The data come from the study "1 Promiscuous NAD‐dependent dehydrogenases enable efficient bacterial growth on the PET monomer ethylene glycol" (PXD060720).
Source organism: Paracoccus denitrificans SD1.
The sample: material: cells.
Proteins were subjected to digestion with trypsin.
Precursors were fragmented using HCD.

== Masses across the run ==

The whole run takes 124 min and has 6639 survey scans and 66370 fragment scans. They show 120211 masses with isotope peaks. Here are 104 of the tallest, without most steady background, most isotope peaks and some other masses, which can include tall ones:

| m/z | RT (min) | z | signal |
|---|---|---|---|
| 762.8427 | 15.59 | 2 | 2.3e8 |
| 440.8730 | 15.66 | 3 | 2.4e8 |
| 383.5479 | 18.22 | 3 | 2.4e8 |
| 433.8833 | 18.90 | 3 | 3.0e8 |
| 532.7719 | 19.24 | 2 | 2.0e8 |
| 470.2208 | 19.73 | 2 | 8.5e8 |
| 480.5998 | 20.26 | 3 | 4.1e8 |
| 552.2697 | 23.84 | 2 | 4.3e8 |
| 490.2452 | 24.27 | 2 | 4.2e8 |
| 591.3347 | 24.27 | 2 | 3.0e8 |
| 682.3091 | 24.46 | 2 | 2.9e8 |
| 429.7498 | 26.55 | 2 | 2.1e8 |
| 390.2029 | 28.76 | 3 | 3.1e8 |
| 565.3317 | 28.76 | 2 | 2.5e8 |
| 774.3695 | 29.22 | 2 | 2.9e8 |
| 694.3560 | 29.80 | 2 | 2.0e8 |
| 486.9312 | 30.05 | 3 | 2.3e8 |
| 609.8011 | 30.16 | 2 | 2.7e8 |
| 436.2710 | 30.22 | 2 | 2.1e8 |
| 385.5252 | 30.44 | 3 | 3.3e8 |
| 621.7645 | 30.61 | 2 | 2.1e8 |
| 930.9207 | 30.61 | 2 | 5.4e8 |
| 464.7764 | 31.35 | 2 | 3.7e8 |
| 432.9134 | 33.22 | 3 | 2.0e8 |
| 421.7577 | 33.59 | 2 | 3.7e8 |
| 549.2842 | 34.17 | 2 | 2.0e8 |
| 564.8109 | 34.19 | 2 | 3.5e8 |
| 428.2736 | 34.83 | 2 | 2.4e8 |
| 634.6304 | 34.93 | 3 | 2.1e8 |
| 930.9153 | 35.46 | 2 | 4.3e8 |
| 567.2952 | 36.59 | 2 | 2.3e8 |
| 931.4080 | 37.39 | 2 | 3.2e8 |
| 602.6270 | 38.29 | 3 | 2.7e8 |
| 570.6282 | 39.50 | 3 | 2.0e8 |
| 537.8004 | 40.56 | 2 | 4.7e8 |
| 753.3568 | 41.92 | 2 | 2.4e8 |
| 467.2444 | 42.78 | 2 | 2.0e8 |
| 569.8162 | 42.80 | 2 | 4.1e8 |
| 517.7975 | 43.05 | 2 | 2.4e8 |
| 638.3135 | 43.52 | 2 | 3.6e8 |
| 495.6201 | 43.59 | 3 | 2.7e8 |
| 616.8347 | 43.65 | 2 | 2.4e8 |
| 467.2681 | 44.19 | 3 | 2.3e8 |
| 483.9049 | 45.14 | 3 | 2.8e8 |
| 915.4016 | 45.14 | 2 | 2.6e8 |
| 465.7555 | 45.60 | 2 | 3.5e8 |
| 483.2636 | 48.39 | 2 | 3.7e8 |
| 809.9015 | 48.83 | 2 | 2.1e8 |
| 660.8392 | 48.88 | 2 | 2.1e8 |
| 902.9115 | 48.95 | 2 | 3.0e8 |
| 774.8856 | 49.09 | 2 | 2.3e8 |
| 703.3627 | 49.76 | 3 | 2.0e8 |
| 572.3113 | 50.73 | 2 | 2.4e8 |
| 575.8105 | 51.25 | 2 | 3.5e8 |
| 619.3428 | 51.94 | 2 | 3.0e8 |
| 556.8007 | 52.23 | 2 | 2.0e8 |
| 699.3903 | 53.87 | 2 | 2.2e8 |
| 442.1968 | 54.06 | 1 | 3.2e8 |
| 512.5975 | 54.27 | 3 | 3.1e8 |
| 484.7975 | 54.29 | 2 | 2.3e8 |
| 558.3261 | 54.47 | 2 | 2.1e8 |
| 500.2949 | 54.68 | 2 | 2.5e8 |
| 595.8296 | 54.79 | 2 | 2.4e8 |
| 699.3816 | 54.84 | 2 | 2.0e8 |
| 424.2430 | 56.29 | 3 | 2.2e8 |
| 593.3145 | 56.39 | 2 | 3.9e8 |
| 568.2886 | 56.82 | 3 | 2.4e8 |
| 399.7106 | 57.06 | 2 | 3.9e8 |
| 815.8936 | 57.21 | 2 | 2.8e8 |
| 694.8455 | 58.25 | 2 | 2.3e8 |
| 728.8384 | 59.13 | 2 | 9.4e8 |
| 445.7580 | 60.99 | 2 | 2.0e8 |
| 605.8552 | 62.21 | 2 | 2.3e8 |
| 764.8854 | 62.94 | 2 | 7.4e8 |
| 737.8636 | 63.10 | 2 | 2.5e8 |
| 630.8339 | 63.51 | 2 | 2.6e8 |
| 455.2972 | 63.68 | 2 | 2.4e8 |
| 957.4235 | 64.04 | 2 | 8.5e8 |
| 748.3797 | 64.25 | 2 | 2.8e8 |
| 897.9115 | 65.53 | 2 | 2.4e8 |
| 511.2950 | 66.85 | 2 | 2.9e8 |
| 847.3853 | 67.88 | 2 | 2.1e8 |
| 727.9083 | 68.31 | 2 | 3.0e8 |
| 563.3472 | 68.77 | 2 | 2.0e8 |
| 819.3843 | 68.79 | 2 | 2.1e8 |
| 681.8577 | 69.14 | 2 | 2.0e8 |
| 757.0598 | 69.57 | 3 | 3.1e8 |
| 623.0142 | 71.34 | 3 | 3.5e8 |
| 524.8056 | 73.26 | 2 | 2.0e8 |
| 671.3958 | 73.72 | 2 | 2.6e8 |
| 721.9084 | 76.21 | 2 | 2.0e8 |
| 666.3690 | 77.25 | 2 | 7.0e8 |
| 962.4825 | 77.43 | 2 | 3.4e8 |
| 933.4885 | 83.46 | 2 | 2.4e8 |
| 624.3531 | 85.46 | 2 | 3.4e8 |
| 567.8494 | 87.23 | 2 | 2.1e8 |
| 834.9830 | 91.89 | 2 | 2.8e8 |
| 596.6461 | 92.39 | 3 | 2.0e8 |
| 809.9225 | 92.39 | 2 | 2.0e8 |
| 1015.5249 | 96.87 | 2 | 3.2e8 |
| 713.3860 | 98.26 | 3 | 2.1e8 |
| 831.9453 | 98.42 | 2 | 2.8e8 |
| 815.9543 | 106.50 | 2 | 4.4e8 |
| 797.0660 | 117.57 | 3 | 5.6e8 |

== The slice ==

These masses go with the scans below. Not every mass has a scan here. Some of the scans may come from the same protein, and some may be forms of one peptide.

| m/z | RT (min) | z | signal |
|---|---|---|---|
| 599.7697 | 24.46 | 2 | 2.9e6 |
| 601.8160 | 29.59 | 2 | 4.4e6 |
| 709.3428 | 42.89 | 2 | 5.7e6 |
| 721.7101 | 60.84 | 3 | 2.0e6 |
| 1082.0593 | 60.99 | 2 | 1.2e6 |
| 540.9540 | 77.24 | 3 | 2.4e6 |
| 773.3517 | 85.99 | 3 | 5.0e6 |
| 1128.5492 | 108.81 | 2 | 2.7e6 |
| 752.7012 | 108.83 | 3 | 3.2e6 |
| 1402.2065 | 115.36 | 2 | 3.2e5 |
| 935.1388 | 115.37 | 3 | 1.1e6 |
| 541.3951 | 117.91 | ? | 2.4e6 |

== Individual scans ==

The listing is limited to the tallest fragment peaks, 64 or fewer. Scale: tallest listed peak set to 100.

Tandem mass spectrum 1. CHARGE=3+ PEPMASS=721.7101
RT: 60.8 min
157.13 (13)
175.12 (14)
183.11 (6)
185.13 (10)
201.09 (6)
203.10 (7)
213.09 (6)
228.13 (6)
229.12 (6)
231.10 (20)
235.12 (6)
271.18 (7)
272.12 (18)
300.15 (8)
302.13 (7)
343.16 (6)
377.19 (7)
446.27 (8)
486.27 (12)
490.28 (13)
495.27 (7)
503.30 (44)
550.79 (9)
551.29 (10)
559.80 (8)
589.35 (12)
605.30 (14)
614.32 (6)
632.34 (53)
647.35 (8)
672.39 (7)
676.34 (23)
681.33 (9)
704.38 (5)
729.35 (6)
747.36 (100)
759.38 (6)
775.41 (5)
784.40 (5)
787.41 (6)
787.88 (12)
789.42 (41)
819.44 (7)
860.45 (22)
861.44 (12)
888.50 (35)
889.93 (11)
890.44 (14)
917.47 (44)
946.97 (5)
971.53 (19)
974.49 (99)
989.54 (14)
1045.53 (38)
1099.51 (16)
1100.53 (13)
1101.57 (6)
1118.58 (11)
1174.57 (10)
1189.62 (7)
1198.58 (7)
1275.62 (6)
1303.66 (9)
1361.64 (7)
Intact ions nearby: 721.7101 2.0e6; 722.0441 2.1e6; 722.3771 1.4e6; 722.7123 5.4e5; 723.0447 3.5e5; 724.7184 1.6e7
Suggested sequence: ALDPHAAIVTEAGGLDEGGTLR
Posterior probability: 0.90
Competing matches: none
From: Binding-protein-dependent transport systems inner membrane component (Pden_2150, A1B3Z8)
Annotation:
ion	m/z
y1	175.12
y4	446.27
y5	503.30
y6	632.34
y7	747.36
y8	860.45
y9	917.47
y10	974.49
y11	1045.53
y12	1174.57
y13	1275.62
b2	185.13
b3	300.15
b6	605.30
b7	676.34
b8	789.42
b9	888.50
b10	989.54
b10++	495.27
b11	1118.58
b11++	559.80
b12	1189.62
b14	1303.66
y2-NH3	271.18
y5-NH3	486.27
y6-H2O	614.32
y7-H2O	729.35
b10-H2O	971.53
b11-H2O++	550.79
a2	157.13
internal EA	201.09
internal TE-CO	203.10
internal DP	213.09
internal GGL	228.13
internal LD	229.12
internal TE	231.10
internal PH	235.12
internal TEA	302.13
internal GGLD	343.16
internal PHAA	377.19
internal PHAAI	490.28
internal PHAAIV	589.35
b11-H2O++ isotope	551.29
Looks chimeric with: AAELGFGGVYVGEEHGGTGLSR/3 at m/z 721.69, with b3 272.12, y7 647.35, y8 784.40, y11 1099.51, y12 1198.58, y13 1361.64

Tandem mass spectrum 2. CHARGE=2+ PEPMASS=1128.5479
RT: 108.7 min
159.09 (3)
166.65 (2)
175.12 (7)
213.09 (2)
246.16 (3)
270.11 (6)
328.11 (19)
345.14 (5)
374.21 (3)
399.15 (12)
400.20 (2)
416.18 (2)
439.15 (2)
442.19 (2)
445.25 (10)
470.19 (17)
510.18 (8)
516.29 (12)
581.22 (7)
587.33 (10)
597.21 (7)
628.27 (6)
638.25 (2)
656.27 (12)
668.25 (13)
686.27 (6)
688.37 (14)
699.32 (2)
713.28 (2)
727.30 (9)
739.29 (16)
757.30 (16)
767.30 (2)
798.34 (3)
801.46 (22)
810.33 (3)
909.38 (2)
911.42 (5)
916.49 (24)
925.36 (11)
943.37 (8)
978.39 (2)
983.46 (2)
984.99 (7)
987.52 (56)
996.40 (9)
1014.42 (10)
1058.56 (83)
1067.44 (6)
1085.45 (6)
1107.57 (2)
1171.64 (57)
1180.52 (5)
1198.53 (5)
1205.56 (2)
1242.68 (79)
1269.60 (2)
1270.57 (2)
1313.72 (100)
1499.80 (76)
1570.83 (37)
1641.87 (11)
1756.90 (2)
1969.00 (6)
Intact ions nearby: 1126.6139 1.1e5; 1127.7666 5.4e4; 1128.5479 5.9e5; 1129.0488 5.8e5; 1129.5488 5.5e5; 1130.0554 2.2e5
Suggested sequence: GTEPDDAAWAALAADLTAAAQAR
Posterior probability: 0.99
Competing matches: none
From: Binding-protein-dependent transport systems inner membrane component (Pden_2150, A1B3Z8)
Annotation:
ion	m/z
y1	175.12
y2	246.16
y3	374.21
y4	445.25
y5	516.29
y6	587.33
y7	688.37
y8	801.46
y9	916.49
y10	987.52
y11	1058.56
y12	1171.64
y13	1242.68
y14	1313.72
y15	1499.80
y16	1570.83
y17	1641.87
y18	1756.90
y20	1969.00
y20++	984.99
b7	686.27
b8	757.30
b9	943.37
b10	1014.42
b11	1085.45
b12	1198.53
b3-H2O	270.11
b6-H2O	597.21
b7-H2O	668.25
b8-H2O	739.29
b9-H2O	925.36
b10-H2O	996.40
b11-H2O	1067.44
b12-H2O	1180.52
internal PD	213.09
internal PDD	328.11
internal PDDA	399.15
internal AAWA	400.20
internal PDDAA	470.19
internal PDDAAW	656.27
imm. W	159.09

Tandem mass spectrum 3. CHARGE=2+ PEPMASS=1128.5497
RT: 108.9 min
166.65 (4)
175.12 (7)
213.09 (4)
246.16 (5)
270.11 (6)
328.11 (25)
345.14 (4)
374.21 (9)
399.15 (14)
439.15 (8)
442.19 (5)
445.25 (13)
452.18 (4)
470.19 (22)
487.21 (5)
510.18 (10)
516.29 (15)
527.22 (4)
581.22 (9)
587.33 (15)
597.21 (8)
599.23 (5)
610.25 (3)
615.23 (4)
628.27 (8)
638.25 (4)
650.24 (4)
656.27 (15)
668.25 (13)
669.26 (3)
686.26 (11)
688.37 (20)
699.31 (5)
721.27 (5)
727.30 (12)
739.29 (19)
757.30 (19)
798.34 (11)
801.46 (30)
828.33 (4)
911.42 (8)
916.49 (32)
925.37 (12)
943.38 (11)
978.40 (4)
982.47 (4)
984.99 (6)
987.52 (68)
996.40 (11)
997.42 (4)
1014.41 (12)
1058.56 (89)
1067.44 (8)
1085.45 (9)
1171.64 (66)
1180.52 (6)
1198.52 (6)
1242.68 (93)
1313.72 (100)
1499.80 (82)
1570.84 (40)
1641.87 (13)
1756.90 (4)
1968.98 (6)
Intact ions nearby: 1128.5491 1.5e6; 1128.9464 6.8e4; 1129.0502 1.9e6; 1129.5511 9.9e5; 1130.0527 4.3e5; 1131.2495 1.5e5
The same precursor as scan 2 and at about the same time. Shared peaks include that scan's y13, y14, y15, y16, y17, y18, y20 and y20++.
Suggested sequence: GTEPDDAAWAALAADLTAAAQAR
Posterior probability: 0.99
Competing matches: none
From: Binding-protein-dependent transport systems inner membrane component (Pden_2150, A1B3Z8)
Annotation:
ion	m/z
y1	175.12
y2	246.16
y3	374.21
y4	445.25
y5	516.29
y6	587.33
y7	688.37
y8	801.46
y9	916.49
y10	987.52
y11	1058.56
y12	1171.64
y13	1242.68
y14	1313.72
y15	1499.80
y16	1570.84
y17	1641.87
y18	1756.90
y20	1968.98
y20++	984.99
b6	615.23
b7	686.26
b8	757.30
b9	943.38
b10	1014.41
b11	1085.45
b3-H2O	270.11
b6-H2O	597.21
b7-H2O	668.25
b8-H2O	739.29
b9-H2O	925.37
b10-H2O	996.40
b11-H2O	1067.44
b12-H2O	1180.52
internal PD	213.09
internal PDD	328.11
internal PDDA	399.15
internal PDDAA	470.19
internal PDDAAW	656.27

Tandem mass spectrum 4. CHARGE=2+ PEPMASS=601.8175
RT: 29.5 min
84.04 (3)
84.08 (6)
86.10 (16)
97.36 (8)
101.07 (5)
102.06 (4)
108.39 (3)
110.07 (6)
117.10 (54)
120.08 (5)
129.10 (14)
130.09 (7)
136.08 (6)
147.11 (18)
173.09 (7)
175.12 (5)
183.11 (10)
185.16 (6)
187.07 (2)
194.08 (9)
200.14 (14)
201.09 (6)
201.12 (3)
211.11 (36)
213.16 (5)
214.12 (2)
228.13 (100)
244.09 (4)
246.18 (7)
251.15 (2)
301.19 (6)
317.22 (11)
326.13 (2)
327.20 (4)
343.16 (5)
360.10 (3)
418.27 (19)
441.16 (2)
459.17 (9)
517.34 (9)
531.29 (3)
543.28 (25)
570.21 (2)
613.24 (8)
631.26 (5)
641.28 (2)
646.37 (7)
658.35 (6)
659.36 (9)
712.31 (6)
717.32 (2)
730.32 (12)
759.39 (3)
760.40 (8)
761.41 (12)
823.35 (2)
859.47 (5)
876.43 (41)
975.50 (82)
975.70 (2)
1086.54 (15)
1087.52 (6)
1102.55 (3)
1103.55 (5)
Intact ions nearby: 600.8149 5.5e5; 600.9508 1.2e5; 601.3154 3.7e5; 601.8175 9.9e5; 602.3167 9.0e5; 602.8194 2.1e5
Suggested sequence: VQVDDEVTAVK
Posterior probability: 0.99
Competing matches: none
From: DUF112 domain-containing protein (Pden_0306, A1AYS6)
Annotation:
ion	m/z
y1	147.11
y2	246.18
y3	317.22
y4	418.27
y5	517.34
y6	646.37
y7	761.41
y8	876.43
y9	975.50
y10	1103.55
b2	228.13
b3	327.20
y1-H2O	129.10
y1-NH3	130.09
y10-NH3	1086.54
y10-H2O++	543.28
b2-NH3	211.11
a2	200.14
internal TA	173.09
internal VT-H2O	183.11
internal VT	201.12
internal QVD	343.16
internal DDE	360.10
internal VDDE	459.17
imm. E-H2O	84.04
imm. K-NH3	84.08
imm. Q	101.07
imm. E	102.06

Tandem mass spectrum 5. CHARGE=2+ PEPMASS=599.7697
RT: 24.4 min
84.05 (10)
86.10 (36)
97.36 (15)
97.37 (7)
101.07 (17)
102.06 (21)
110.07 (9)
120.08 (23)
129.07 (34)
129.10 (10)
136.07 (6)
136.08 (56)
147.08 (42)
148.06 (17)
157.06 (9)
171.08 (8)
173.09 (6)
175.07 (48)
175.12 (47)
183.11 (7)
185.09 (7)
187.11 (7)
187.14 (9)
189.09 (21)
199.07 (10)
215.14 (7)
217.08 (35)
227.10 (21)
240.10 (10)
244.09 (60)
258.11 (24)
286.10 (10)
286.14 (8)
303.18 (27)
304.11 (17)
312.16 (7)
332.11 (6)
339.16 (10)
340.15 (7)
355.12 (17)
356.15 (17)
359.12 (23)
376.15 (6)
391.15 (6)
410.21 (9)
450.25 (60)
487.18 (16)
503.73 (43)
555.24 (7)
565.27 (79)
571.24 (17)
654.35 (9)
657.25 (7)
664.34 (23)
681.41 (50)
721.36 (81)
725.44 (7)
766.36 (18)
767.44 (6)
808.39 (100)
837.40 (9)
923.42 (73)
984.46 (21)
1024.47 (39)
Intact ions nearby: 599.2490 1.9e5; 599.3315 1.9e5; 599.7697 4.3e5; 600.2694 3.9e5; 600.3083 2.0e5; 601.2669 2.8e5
Suggested sequence: unidentified

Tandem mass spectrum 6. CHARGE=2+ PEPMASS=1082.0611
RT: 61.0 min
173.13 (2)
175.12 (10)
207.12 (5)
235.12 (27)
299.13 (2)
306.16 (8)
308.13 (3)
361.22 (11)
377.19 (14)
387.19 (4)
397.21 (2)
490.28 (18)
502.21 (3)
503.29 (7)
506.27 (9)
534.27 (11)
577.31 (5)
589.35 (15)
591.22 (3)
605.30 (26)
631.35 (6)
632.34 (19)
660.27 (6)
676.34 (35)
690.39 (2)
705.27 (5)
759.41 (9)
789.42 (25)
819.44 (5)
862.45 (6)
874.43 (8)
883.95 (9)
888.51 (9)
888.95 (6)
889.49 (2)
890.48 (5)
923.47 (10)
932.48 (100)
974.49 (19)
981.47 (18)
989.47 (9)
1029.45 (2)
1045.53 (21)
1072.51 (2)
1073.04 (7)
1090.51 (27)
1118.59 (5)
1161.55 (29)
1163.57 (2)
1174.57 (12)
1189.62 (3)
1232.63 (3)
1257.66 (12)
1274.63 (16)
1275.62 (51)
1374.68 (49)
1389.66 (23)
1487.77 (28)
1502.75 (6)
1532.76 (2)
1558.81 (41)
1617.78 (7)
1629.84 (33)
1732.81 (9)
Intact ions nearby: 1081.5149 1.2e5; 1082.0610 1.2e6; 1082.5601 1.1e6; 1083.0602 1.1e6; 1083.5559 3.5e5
The same neutral mass as scan 1, at another charge and at about the same time. Shared peaks include scan 1's b12, y1, y5, y6, y10, y11, y12 and y13.
Suggested sequence: ALDPHAAIVTEAGGLDEGGTLR
Posterior probability: 0.90
Competing matches: none
From: Binding-protein-dependent transport systems inner membrane component (Pden_2150, A1B3Z8)
Annotation:
ion	m/z
y1	175.12
y5	503.29
y6	632.34
y10	974.49
y11	1045.53
y12	1174.57
y13	1275.62
y14	1374.68
y15	1487.77
y16	1558.81
y17	1629.84
y18++	883.95
y19++	932.48
b4	397.21
b5	534.27
b6	605.30
b7	676.34
b8	789.42
b11	1118.59
b12	1189.62
y19-H2O++	923.47
a5	506.27
a6	577.31
parent-H2O++	1073.04
internal PH-CO	207.12
internal PH	235.12
internal PHA	306.16
internal PHAA	377.19
internal PHAAI	490.28
internal PHAAIV	589.35
Looks chimeric with: ASTGLDDLDLATDDQGNVSVR/2 at m/z 1081.52, with y3 361.22, y6 631.35, y7 759.41, y8 874.43, y9 989.47, b11 1072.51, y10 1090.51, y11 1161.55, y12 1274.63, y13 1389.66, y14 1502.75, y15 1617.78

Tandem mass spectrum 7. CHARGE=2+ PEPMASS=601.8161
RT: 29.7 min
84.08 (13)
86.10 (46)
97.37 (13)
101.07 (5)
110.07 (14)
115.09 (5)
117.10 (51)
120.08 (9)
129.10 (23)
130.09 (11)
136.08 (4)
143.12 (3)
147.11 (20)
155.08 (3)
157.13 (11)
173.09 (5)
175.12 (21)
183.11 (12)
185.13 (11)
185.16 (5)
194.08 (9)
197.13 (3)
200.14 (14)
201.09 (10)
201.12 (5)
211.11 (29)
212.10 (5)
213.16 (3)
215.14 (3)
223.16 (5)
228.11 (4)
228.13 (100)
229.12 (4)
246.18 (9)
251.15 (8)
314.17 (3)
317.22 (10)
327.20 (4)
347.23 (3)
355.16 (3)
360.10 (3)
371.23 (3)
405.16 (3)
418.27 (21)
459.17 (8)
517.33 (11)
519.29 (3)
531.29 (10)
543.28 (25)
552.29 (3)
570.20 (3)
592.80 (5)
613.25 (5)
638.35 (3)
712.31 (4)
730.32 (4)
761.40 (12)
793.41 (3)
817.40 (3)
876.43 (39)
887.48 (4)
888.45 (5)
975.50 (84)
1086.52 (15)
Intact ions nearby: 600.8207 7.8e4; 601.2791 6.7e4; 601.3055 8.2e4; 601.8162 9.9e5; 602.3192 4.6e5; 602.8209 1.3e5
Same precursor as scan 4 and at about the same time. The peaks in common include that scan's y1, y2, y3, y4, y5, y7, y8 and y9.
Suggested sequence: VQVDDEVTAVK
Posterior probability: 0.99
Competing matches: none
From: DUF112 domain-containing protein (Pden_0306, A1AYS6)
Annotation:
ion	m/z
y1	147.11
y2	246.18
y3	317.22
y4	418.27
y5	517.33
y7	761.40
y8	876.43
y9	975.50
y10++	552.29
b2	228.13
b3	327.20
y1-H2O	129.10
y1-NH3	130.09
y10-NH3	1086.52
y10-H2O++	543.28
b2-NH3	211.11
a2	200.14
internal TA-H2O	155.08
internal TA	173.09
internal VT-H2O	183.11
internal VT	201.12
internal EV	229.12
internal DDE	360.10
internal VTAV	371.23
internal VDDE	459.17
imm. K-NH3	84.08
imm. Q	101.07

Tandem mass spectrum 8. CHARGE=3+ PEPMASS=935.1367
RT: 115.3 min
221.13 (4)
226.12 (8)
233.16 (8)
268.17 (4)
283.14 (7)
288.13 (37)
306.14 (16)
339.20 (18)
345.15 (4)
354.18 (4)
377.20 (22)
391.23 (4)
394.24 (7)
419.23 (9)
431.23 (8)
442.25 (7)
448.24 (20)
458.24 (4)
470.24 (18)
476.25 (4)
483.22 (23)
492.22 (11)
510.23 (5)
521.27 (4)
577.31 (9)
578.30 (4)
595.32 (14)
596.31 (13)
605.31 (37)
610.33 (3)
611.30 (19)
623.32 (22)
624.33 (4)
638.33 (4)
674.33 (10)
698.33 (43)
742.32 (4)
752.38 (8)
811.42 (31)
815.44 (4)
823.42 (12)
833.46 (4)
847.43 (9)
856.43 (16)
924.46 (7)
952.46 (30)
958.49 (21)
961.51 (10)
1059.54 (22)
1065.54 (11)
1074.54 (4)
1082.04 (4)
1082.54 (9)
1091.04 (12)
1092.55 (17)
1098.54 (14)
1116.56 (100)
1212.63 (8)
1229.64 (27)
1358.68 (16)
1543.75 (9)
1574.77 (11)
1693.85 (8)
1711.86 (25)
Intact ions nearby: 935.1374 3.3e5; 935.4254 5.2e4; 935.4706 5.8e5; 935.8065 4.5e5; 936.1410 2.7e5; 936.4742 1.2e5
Suggested sequence: GTFIGFPIGAMPAGGAEIGTFLSYATEK
Posterior probability: 0.99
Competing matches: none
From: DUF112 domain-containing protein (Pden_0306, A1AYS6)
Annotation:
ion	m/z
y3	377.20
y4	448.24
y5	611.30
y6	698.33
y7	811.42
y8	958.49
y9	1059.54
y10	1116.56
y11	1229.64
y12	1358.68
y15	1543.75
y17	1711.86
y17++	856.43
y22++	1091.04
b3	306.14
b4	419.23
b5	476.25
b6	623.32
b8	833.46
b10	961.51
b11	1092.55
b17	1574.77
y10-H2O	1098.54
y17-H2O	1693.85
y17-H2O++	847.43
y22-H2O++	1082.04
y22-NH3++	1082.54
b3-H2O	288.13
b5-H2O	458.24
b6-H2O	605.31
b8-H2O	815.44
b11-H2O	1074.54
a4	391.23
a6	595.32
internal PAG	226.12
internal PIG	268.17
internal PAGG	283.14
internal PIGA	339.20
internal PAGGA	354.18
internal PIGAM	470.24
internal PAGGAE	483.22

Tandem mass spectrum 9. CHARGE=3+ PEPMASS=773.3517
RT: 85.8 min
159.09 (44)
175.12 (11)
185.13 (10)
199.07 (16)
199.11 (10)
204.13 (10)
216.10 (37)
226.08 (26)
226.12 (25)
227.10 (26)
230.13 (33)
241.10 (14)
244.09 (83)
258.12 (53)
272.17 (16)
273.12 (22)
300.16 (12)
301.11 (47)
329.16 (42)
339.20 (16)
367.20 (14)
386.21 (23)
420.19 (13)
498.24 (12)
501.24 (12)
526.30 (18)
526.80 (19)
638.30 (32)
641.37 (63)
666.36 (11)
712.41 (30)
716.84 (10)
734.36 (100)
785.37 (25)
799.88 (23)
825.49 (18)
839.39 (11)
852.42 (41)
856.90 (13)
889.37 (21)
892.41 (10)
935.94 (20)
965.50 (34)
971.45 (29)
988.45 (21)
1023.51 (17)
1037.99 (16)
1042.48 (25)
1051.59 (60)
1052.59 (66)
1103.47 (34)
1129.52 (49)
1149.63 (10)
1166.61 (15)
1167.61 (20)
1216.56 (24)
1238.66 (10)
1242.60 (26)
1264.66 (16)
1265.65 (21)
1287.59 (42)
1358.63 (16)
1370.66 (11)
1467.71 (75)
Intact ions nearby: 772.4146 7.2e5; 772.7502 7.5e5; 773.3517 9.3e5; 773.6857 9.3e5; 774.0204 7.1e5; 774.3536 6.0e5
Suggested sequence: NEGFSANMPQLSAWFHDNPR
Posterior probability: 0.99
Competing matches: none
From: Binding-protein-dependent transport systems inner membrane component (Pden_2150, A1B3Z8)
Annotation:
ion	m/z
y1	175.12
y2	272.17
y3	386.21
y4	501.24
y5	638.30
y6	785.37
y7	971.45
y8	1042.48
y9	1129.52
y10	1242.60
y11	1370.66
y12	1467.71
y12++	734.36
y13++	799.88
y14++	856.90
y15++	892.41
y16++	935.94
y18++	1037.99
b2	244.09
b3	301.11
b2-H2O	226.08
a2	216.10
a3	273.12
internal PQ	226.12
internal PQL	339.20
internal FSAN	420.19
imm. W	159.09
Looks chimeric with: WAALDVDFEMYGK/2 at m/z 772.86, with y2 204.13, b2 258.12, b3 329.16, y3 367.20, y4 498.24, y7 889.37, y8 988.45, y9 1103.47, y10 1216.56, y11 1287.59, y12 1358.63

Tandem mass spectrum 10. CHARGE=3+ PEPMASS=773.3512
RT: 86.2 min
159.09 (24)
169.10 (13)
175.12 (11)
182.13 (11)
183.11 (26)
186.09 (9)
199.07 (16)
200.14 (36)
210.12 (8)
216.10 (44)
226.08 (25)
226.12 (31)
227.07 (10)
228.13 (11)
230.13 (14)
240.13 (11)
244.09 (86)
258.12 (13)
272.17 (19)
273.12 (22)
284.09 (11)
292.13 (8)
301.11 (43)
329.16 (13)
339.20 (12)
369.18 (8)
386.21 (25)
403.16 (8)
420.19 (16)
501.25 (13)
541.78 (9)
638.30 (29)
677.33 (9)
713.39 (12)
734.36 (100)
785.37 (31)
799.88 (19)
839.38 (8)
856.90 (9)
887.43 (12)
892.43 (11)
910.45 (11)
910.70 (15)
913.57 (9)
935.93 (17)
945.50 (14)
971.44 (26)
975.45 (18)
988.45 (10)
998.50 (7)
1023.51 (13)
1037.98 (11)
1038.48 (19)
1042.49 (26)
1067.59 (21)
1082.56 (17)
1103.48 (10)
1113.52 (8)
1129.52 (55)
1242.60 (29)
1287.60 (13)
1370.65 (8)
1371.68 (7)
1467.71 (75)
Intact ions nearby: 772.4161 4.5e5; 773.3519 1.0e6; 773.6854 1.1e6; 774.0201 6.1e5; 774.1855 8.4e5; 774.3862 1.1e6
Same precursor as scan 9 and at about the same time. The peaks in common include that scan's y11, y12, y12++, y13++, y14++, y15++, y16++ and y18++.
Suggested sequence: NEGFSANMPQLSAWFHDNPR
Posterior probability: 0.99
Competing matches: none
From: Binding-protein-dependent transport systems inner membrane component (Pden_2150, A1B3Z8)
Annotation:
ion	m/z
y1	175.12
y2	272.17
y3	386.21
y4	501.25
y5	638.30
y6	785.37
y7	971.44
y8	1042.49
y9	1129.52
y10	1242.60
y11	1370.65
y12	1467.71
y12++	734.36
y13++	799.88
y14++	856.90
y15++	892.43
y16++	935.93
y18++	1037.98
b2	244.09
b3	301.11
y11-NH3++	677.33
b2-H2O	226.08
b2-NH3	227.07
b3-NH3	284.09
a2	216.10
a3	273.12
internal AN	186.09
internal PQ	226.12
internal AW-CO	230.13
internal AW	258.12
internal GFS	292.13
internal PQL	339.20
internal FSAN	420.19
imm. W	159.09
y18++ isotope	1038.48

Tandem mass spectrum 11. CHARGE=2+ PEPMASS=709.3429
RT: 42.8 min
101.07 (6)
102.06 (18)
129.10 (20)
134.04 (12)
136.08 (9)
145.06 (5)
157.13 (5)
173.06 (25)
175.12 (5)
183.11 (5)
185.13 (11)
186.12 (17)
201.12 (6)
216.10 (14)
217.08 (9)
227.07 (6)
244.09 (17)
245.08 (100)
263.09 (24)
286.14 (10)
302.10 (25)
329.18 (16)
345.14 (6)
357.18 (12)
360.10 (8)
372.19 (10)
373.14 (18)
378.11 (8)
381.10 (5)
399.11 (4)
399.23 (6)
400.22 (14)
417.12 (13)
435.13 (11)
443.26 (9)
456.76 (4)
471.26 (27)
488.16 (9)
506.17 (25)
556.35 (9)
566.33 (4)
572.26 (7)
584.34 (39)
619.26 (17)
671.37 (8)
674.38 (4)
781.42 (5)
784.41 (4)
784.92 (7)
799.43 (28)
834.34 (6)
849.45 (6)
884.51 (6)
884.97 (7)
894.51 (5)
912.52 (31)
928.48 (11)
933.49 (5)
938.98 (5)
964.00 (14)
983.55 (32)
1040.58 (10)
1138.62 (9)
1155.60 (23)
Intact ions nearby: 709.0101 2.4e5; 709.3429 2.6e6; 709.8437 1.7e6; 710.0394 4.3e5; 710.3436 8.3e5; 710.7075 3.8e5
Suggested sequence: GKGEVLSQLAGDED
Posterior probability: 0.99
Competing matches: none
From: DUF112 domain-containing protein (Pden_0306, A1AYS6)
Annotation:
ion	m/z
y1	134.04
y2	263.09
y3	378.11
y4	435.13
y5	506.17
y6	619.26
y8	834.34
b2	186.12
b4	372.19
b5	471.26
b6	584.34
b7	671.37
b8	799.43
b8++	400.22
b9	912.52
b9++	456.76
b10	983.55
b11	1040.58
b12	1155.60
y2-H2O	245.08
y3-H2O	360.10
y4-H2O	417.12
y5-H2O	488.16
b6-H2O	566.33
b8-H2O	781.42
b9-H2O	894.51
a5	443.26
a6	556.35
internal GD-CO	145.06
internal LA-CO	157.13
internal GD	173.06
internal LS-H2O	183.11
internal LA	185.13
internal LS	201.12
internal SQ	216.10
internal AGD	244.09
internal GEV	286.14
internal GDE	302.10
internal LSQ	329.18
internal LAGD	357.18
internal AGDE	373.14
imm. Q	101.07
imm. E	102.06

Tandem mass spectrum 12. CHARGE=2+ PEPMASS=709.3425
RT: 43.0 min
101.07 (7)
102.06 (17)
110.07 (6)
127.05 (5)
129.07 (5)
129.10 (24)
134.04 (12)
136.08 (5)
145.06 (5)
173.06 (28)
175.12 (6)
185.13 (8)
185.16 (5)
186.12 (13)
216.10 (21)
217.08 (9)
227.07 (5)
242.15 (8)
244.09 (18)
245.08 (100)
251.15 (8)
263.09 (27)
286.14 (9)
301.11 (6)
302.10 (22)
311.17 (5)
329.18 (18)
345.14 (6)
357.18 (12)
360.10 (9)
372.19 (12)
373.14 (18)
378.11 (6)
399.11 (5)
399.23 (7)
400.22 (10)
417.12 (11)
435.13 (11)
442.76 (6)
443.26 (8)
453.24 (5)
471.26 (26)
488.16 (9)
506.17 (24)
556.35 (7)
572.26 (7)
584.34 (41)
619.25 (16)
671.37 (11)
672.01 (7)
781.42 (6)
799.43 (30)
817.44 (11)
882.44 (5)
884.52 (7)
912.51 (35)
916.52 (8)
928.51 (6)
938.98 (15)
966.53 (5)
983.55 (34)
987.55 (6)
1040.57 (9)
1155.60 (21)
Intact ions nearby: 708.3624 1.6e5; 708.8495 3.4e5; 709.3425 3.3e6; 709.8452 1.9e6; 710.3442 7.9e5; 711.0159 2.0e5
Same precursor as scan 11 and at about the same time. Shared peaks include scan 11's b11, b12, y1, y2, y3, y4, y5 and y6.
Suggested sequence: GKGEVLSQLAGDED
Posterior probability: 0.99
Competing matches: none
From: DUF112 domain-containing protein (Pden_0306, A1AYS6)
Annotation:
ion	m/z
y1	134.04
y2	263.09
y3	378.11
y4	435.13
y5	506.17
y6	619.25
b2	186.12
b4	372.19
b5	471.26
b6	584.34
b7	671.37
b8	799.43
b8++	400.22
b9	912.51
b10	983.55
b11	1040.57
b12	1155.60
y2-H2O	245.08
y3-H2O	360.10
y4-H2O	417.12
y5-H2O	488.16
b5-H2O	453.24
b8-H2O	781.42
b10-NH3	966.53
a5	443.26
a9	884.52
internal AG	129.07
internal GD-CO	145.06
internal GD	173.06
internal LA	185.13
internal SQ	216.10
internal QL	242.15
internal AGD	244.09
internal GEV	286.14
internal GDE	302.10
internal LSQ-H2O	311.17
internal LSQ	329.18
internal LAGD	357.18
internal AGDE	373.14
internal GEVL	399.23
imm. Q	101.07
imm. E	102.06

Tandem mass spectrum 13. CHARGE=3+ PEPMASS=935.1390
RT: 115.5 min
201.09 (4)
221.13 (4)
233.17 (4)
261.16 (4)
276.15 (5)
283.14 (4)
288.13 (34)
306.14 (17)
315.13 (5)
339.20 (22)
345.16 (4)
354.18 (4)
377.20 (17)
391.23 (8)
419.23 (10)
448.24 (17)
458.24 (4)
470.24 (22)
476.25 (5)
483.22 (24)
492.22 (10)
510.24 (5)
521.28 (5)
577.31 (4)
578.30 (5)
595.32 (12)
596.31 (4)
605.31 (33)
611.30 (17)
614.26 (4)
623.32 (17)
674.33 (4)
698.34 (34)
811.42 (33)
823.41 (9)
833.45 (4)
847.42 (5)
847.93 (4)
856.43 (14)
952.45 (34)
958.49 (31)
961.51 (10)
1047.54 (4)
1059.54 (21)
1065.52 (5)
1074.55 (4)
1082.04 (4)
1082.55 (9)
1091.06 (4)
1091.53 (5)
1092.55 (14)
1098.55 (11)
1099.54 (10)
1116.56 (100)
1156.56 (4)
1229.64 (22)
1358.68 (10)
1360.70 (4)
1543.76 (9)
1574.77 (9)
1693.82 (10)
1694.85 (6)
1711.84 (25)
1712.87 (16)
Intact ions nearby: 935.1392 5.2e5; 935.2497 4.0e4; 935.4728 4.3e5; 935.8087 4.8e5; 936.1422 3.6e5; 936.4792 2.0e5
Same precursor as scan 8 and at about the same time. The peaks in common include that scan's y9, y10, y11, y12, y15, y17, y17++ and y22++.
Suggested sequence: GTFIGFPIGAMPAGGAEIGTFLSYATEK
Posterior probability: 0.99
Competing matches: none
From: DUF112 domain-containing protein (Pden_0306, A1AYS6)
Annotation:
ion	m/z
y2	276.15
y3	377.20
y4	448.24
y5	611.30
y6	698.34
y7	811.42
y8	958.49
y9	1059.54
y10	1116.56
y11	1229.64
y12	1358.68
y15	1543.76
y17	1711.84
y17++	856.43
y22++	1091.06
b3	306.14
b4	419.23
b5	476.25
b6	623.32
b8	833.45
b10	961.51
b11	1092.55
b17	1574.77
y9-H2O++	521.28
y10-H2O	1098.55
y10-NH3	1099.54
y17-H2O	1693.82
y17-NH3	1694.85
y17-H2O++	847.42
y17-NH3++	847.93
y22-H2O++	1082.04
y22-NH3++	1082.55
b3-H2O	288.13
b5-H2O	458.24
b6-H2O	605.31
b11-H2O	1074.55
a4	391.23
a6	595.32
internal AE	201.09
internal FI-CO	233.17
internal FI	261.16
internal PAGG	283.14
internal GGAE	315.13
internal PIGA	339.20
internal PAGGA	354.18
internal PIGAM	470.24
internal PAGGAE	483.22

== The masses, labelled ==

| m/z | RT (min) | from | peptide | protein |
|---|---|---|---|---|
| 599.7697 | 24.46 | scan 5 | unassigned | - |
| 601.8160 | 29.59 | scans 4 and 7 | VQVDDEVTAVK | DUF112 domain-containing protein (A1AYS6) |
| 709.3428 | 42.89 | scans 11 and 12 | GKGEVLSQLAGDED | DUF112 domain-containing protein (A1AYS6) |
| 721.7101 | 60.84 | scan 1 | ALDPHAAIVTEAGGLDEGGTLR | Binding-protein-dependent transport systems inner membrane component (A1B3Z8) |
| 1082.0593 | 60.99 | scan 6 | ALDPHAAIVTEAGGLDEGGTLR | Binding-protein-dependent transport systems inner membrane component (A1B3Z8) |
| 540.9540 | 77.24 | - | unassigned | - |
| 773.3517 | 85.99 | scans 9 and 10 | NEGFSANMPQLSAWFHDNPR | Binding-protein-dependent transport systems inner membrane component (A1B3Z8) |
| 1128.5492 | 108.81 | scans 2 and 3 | GTEPDDAAWAALAADLTAAAQAR | Binding-protein-dependent transport systems inner membrane component (A1B3Z8) |
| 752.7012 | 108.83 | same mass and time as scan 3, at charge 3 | GTEPDDAAWAALAADLTAAAQAR | Binding-protein-dependent transport systems inner membrane component (A1B3Z8) |
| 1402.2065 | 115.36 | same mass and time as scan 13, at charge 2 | GTFIGFPIGAMPAGGAEIGTFLSYATEK | DUF112 domain-containing protein (A1AYS6) |
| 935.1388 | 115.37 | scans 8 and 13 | GTFIGFPIGAMPAGGAEIGTFLSYATEK | DUF112 domain-containing protein (A1AYS6) |
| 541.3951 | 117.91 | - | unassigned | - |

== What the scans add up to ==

- Scans 1, 2, 3, 6, 9 and 10: 3 peptides of Binding-protein-dependent transport systems inner membrane component (Pden_2150, A1B3Z8). These scans cover residues 4-25 and 76-118 of its 433 residues.
- Scans 4, 7, 8, 11, 12 and 13: 3 peptides of DUF112 domain-containing protein (Pden_0306, A1AYS6). These scans cover residues 227-237, 257-284 and 492-505 of its 505 residues.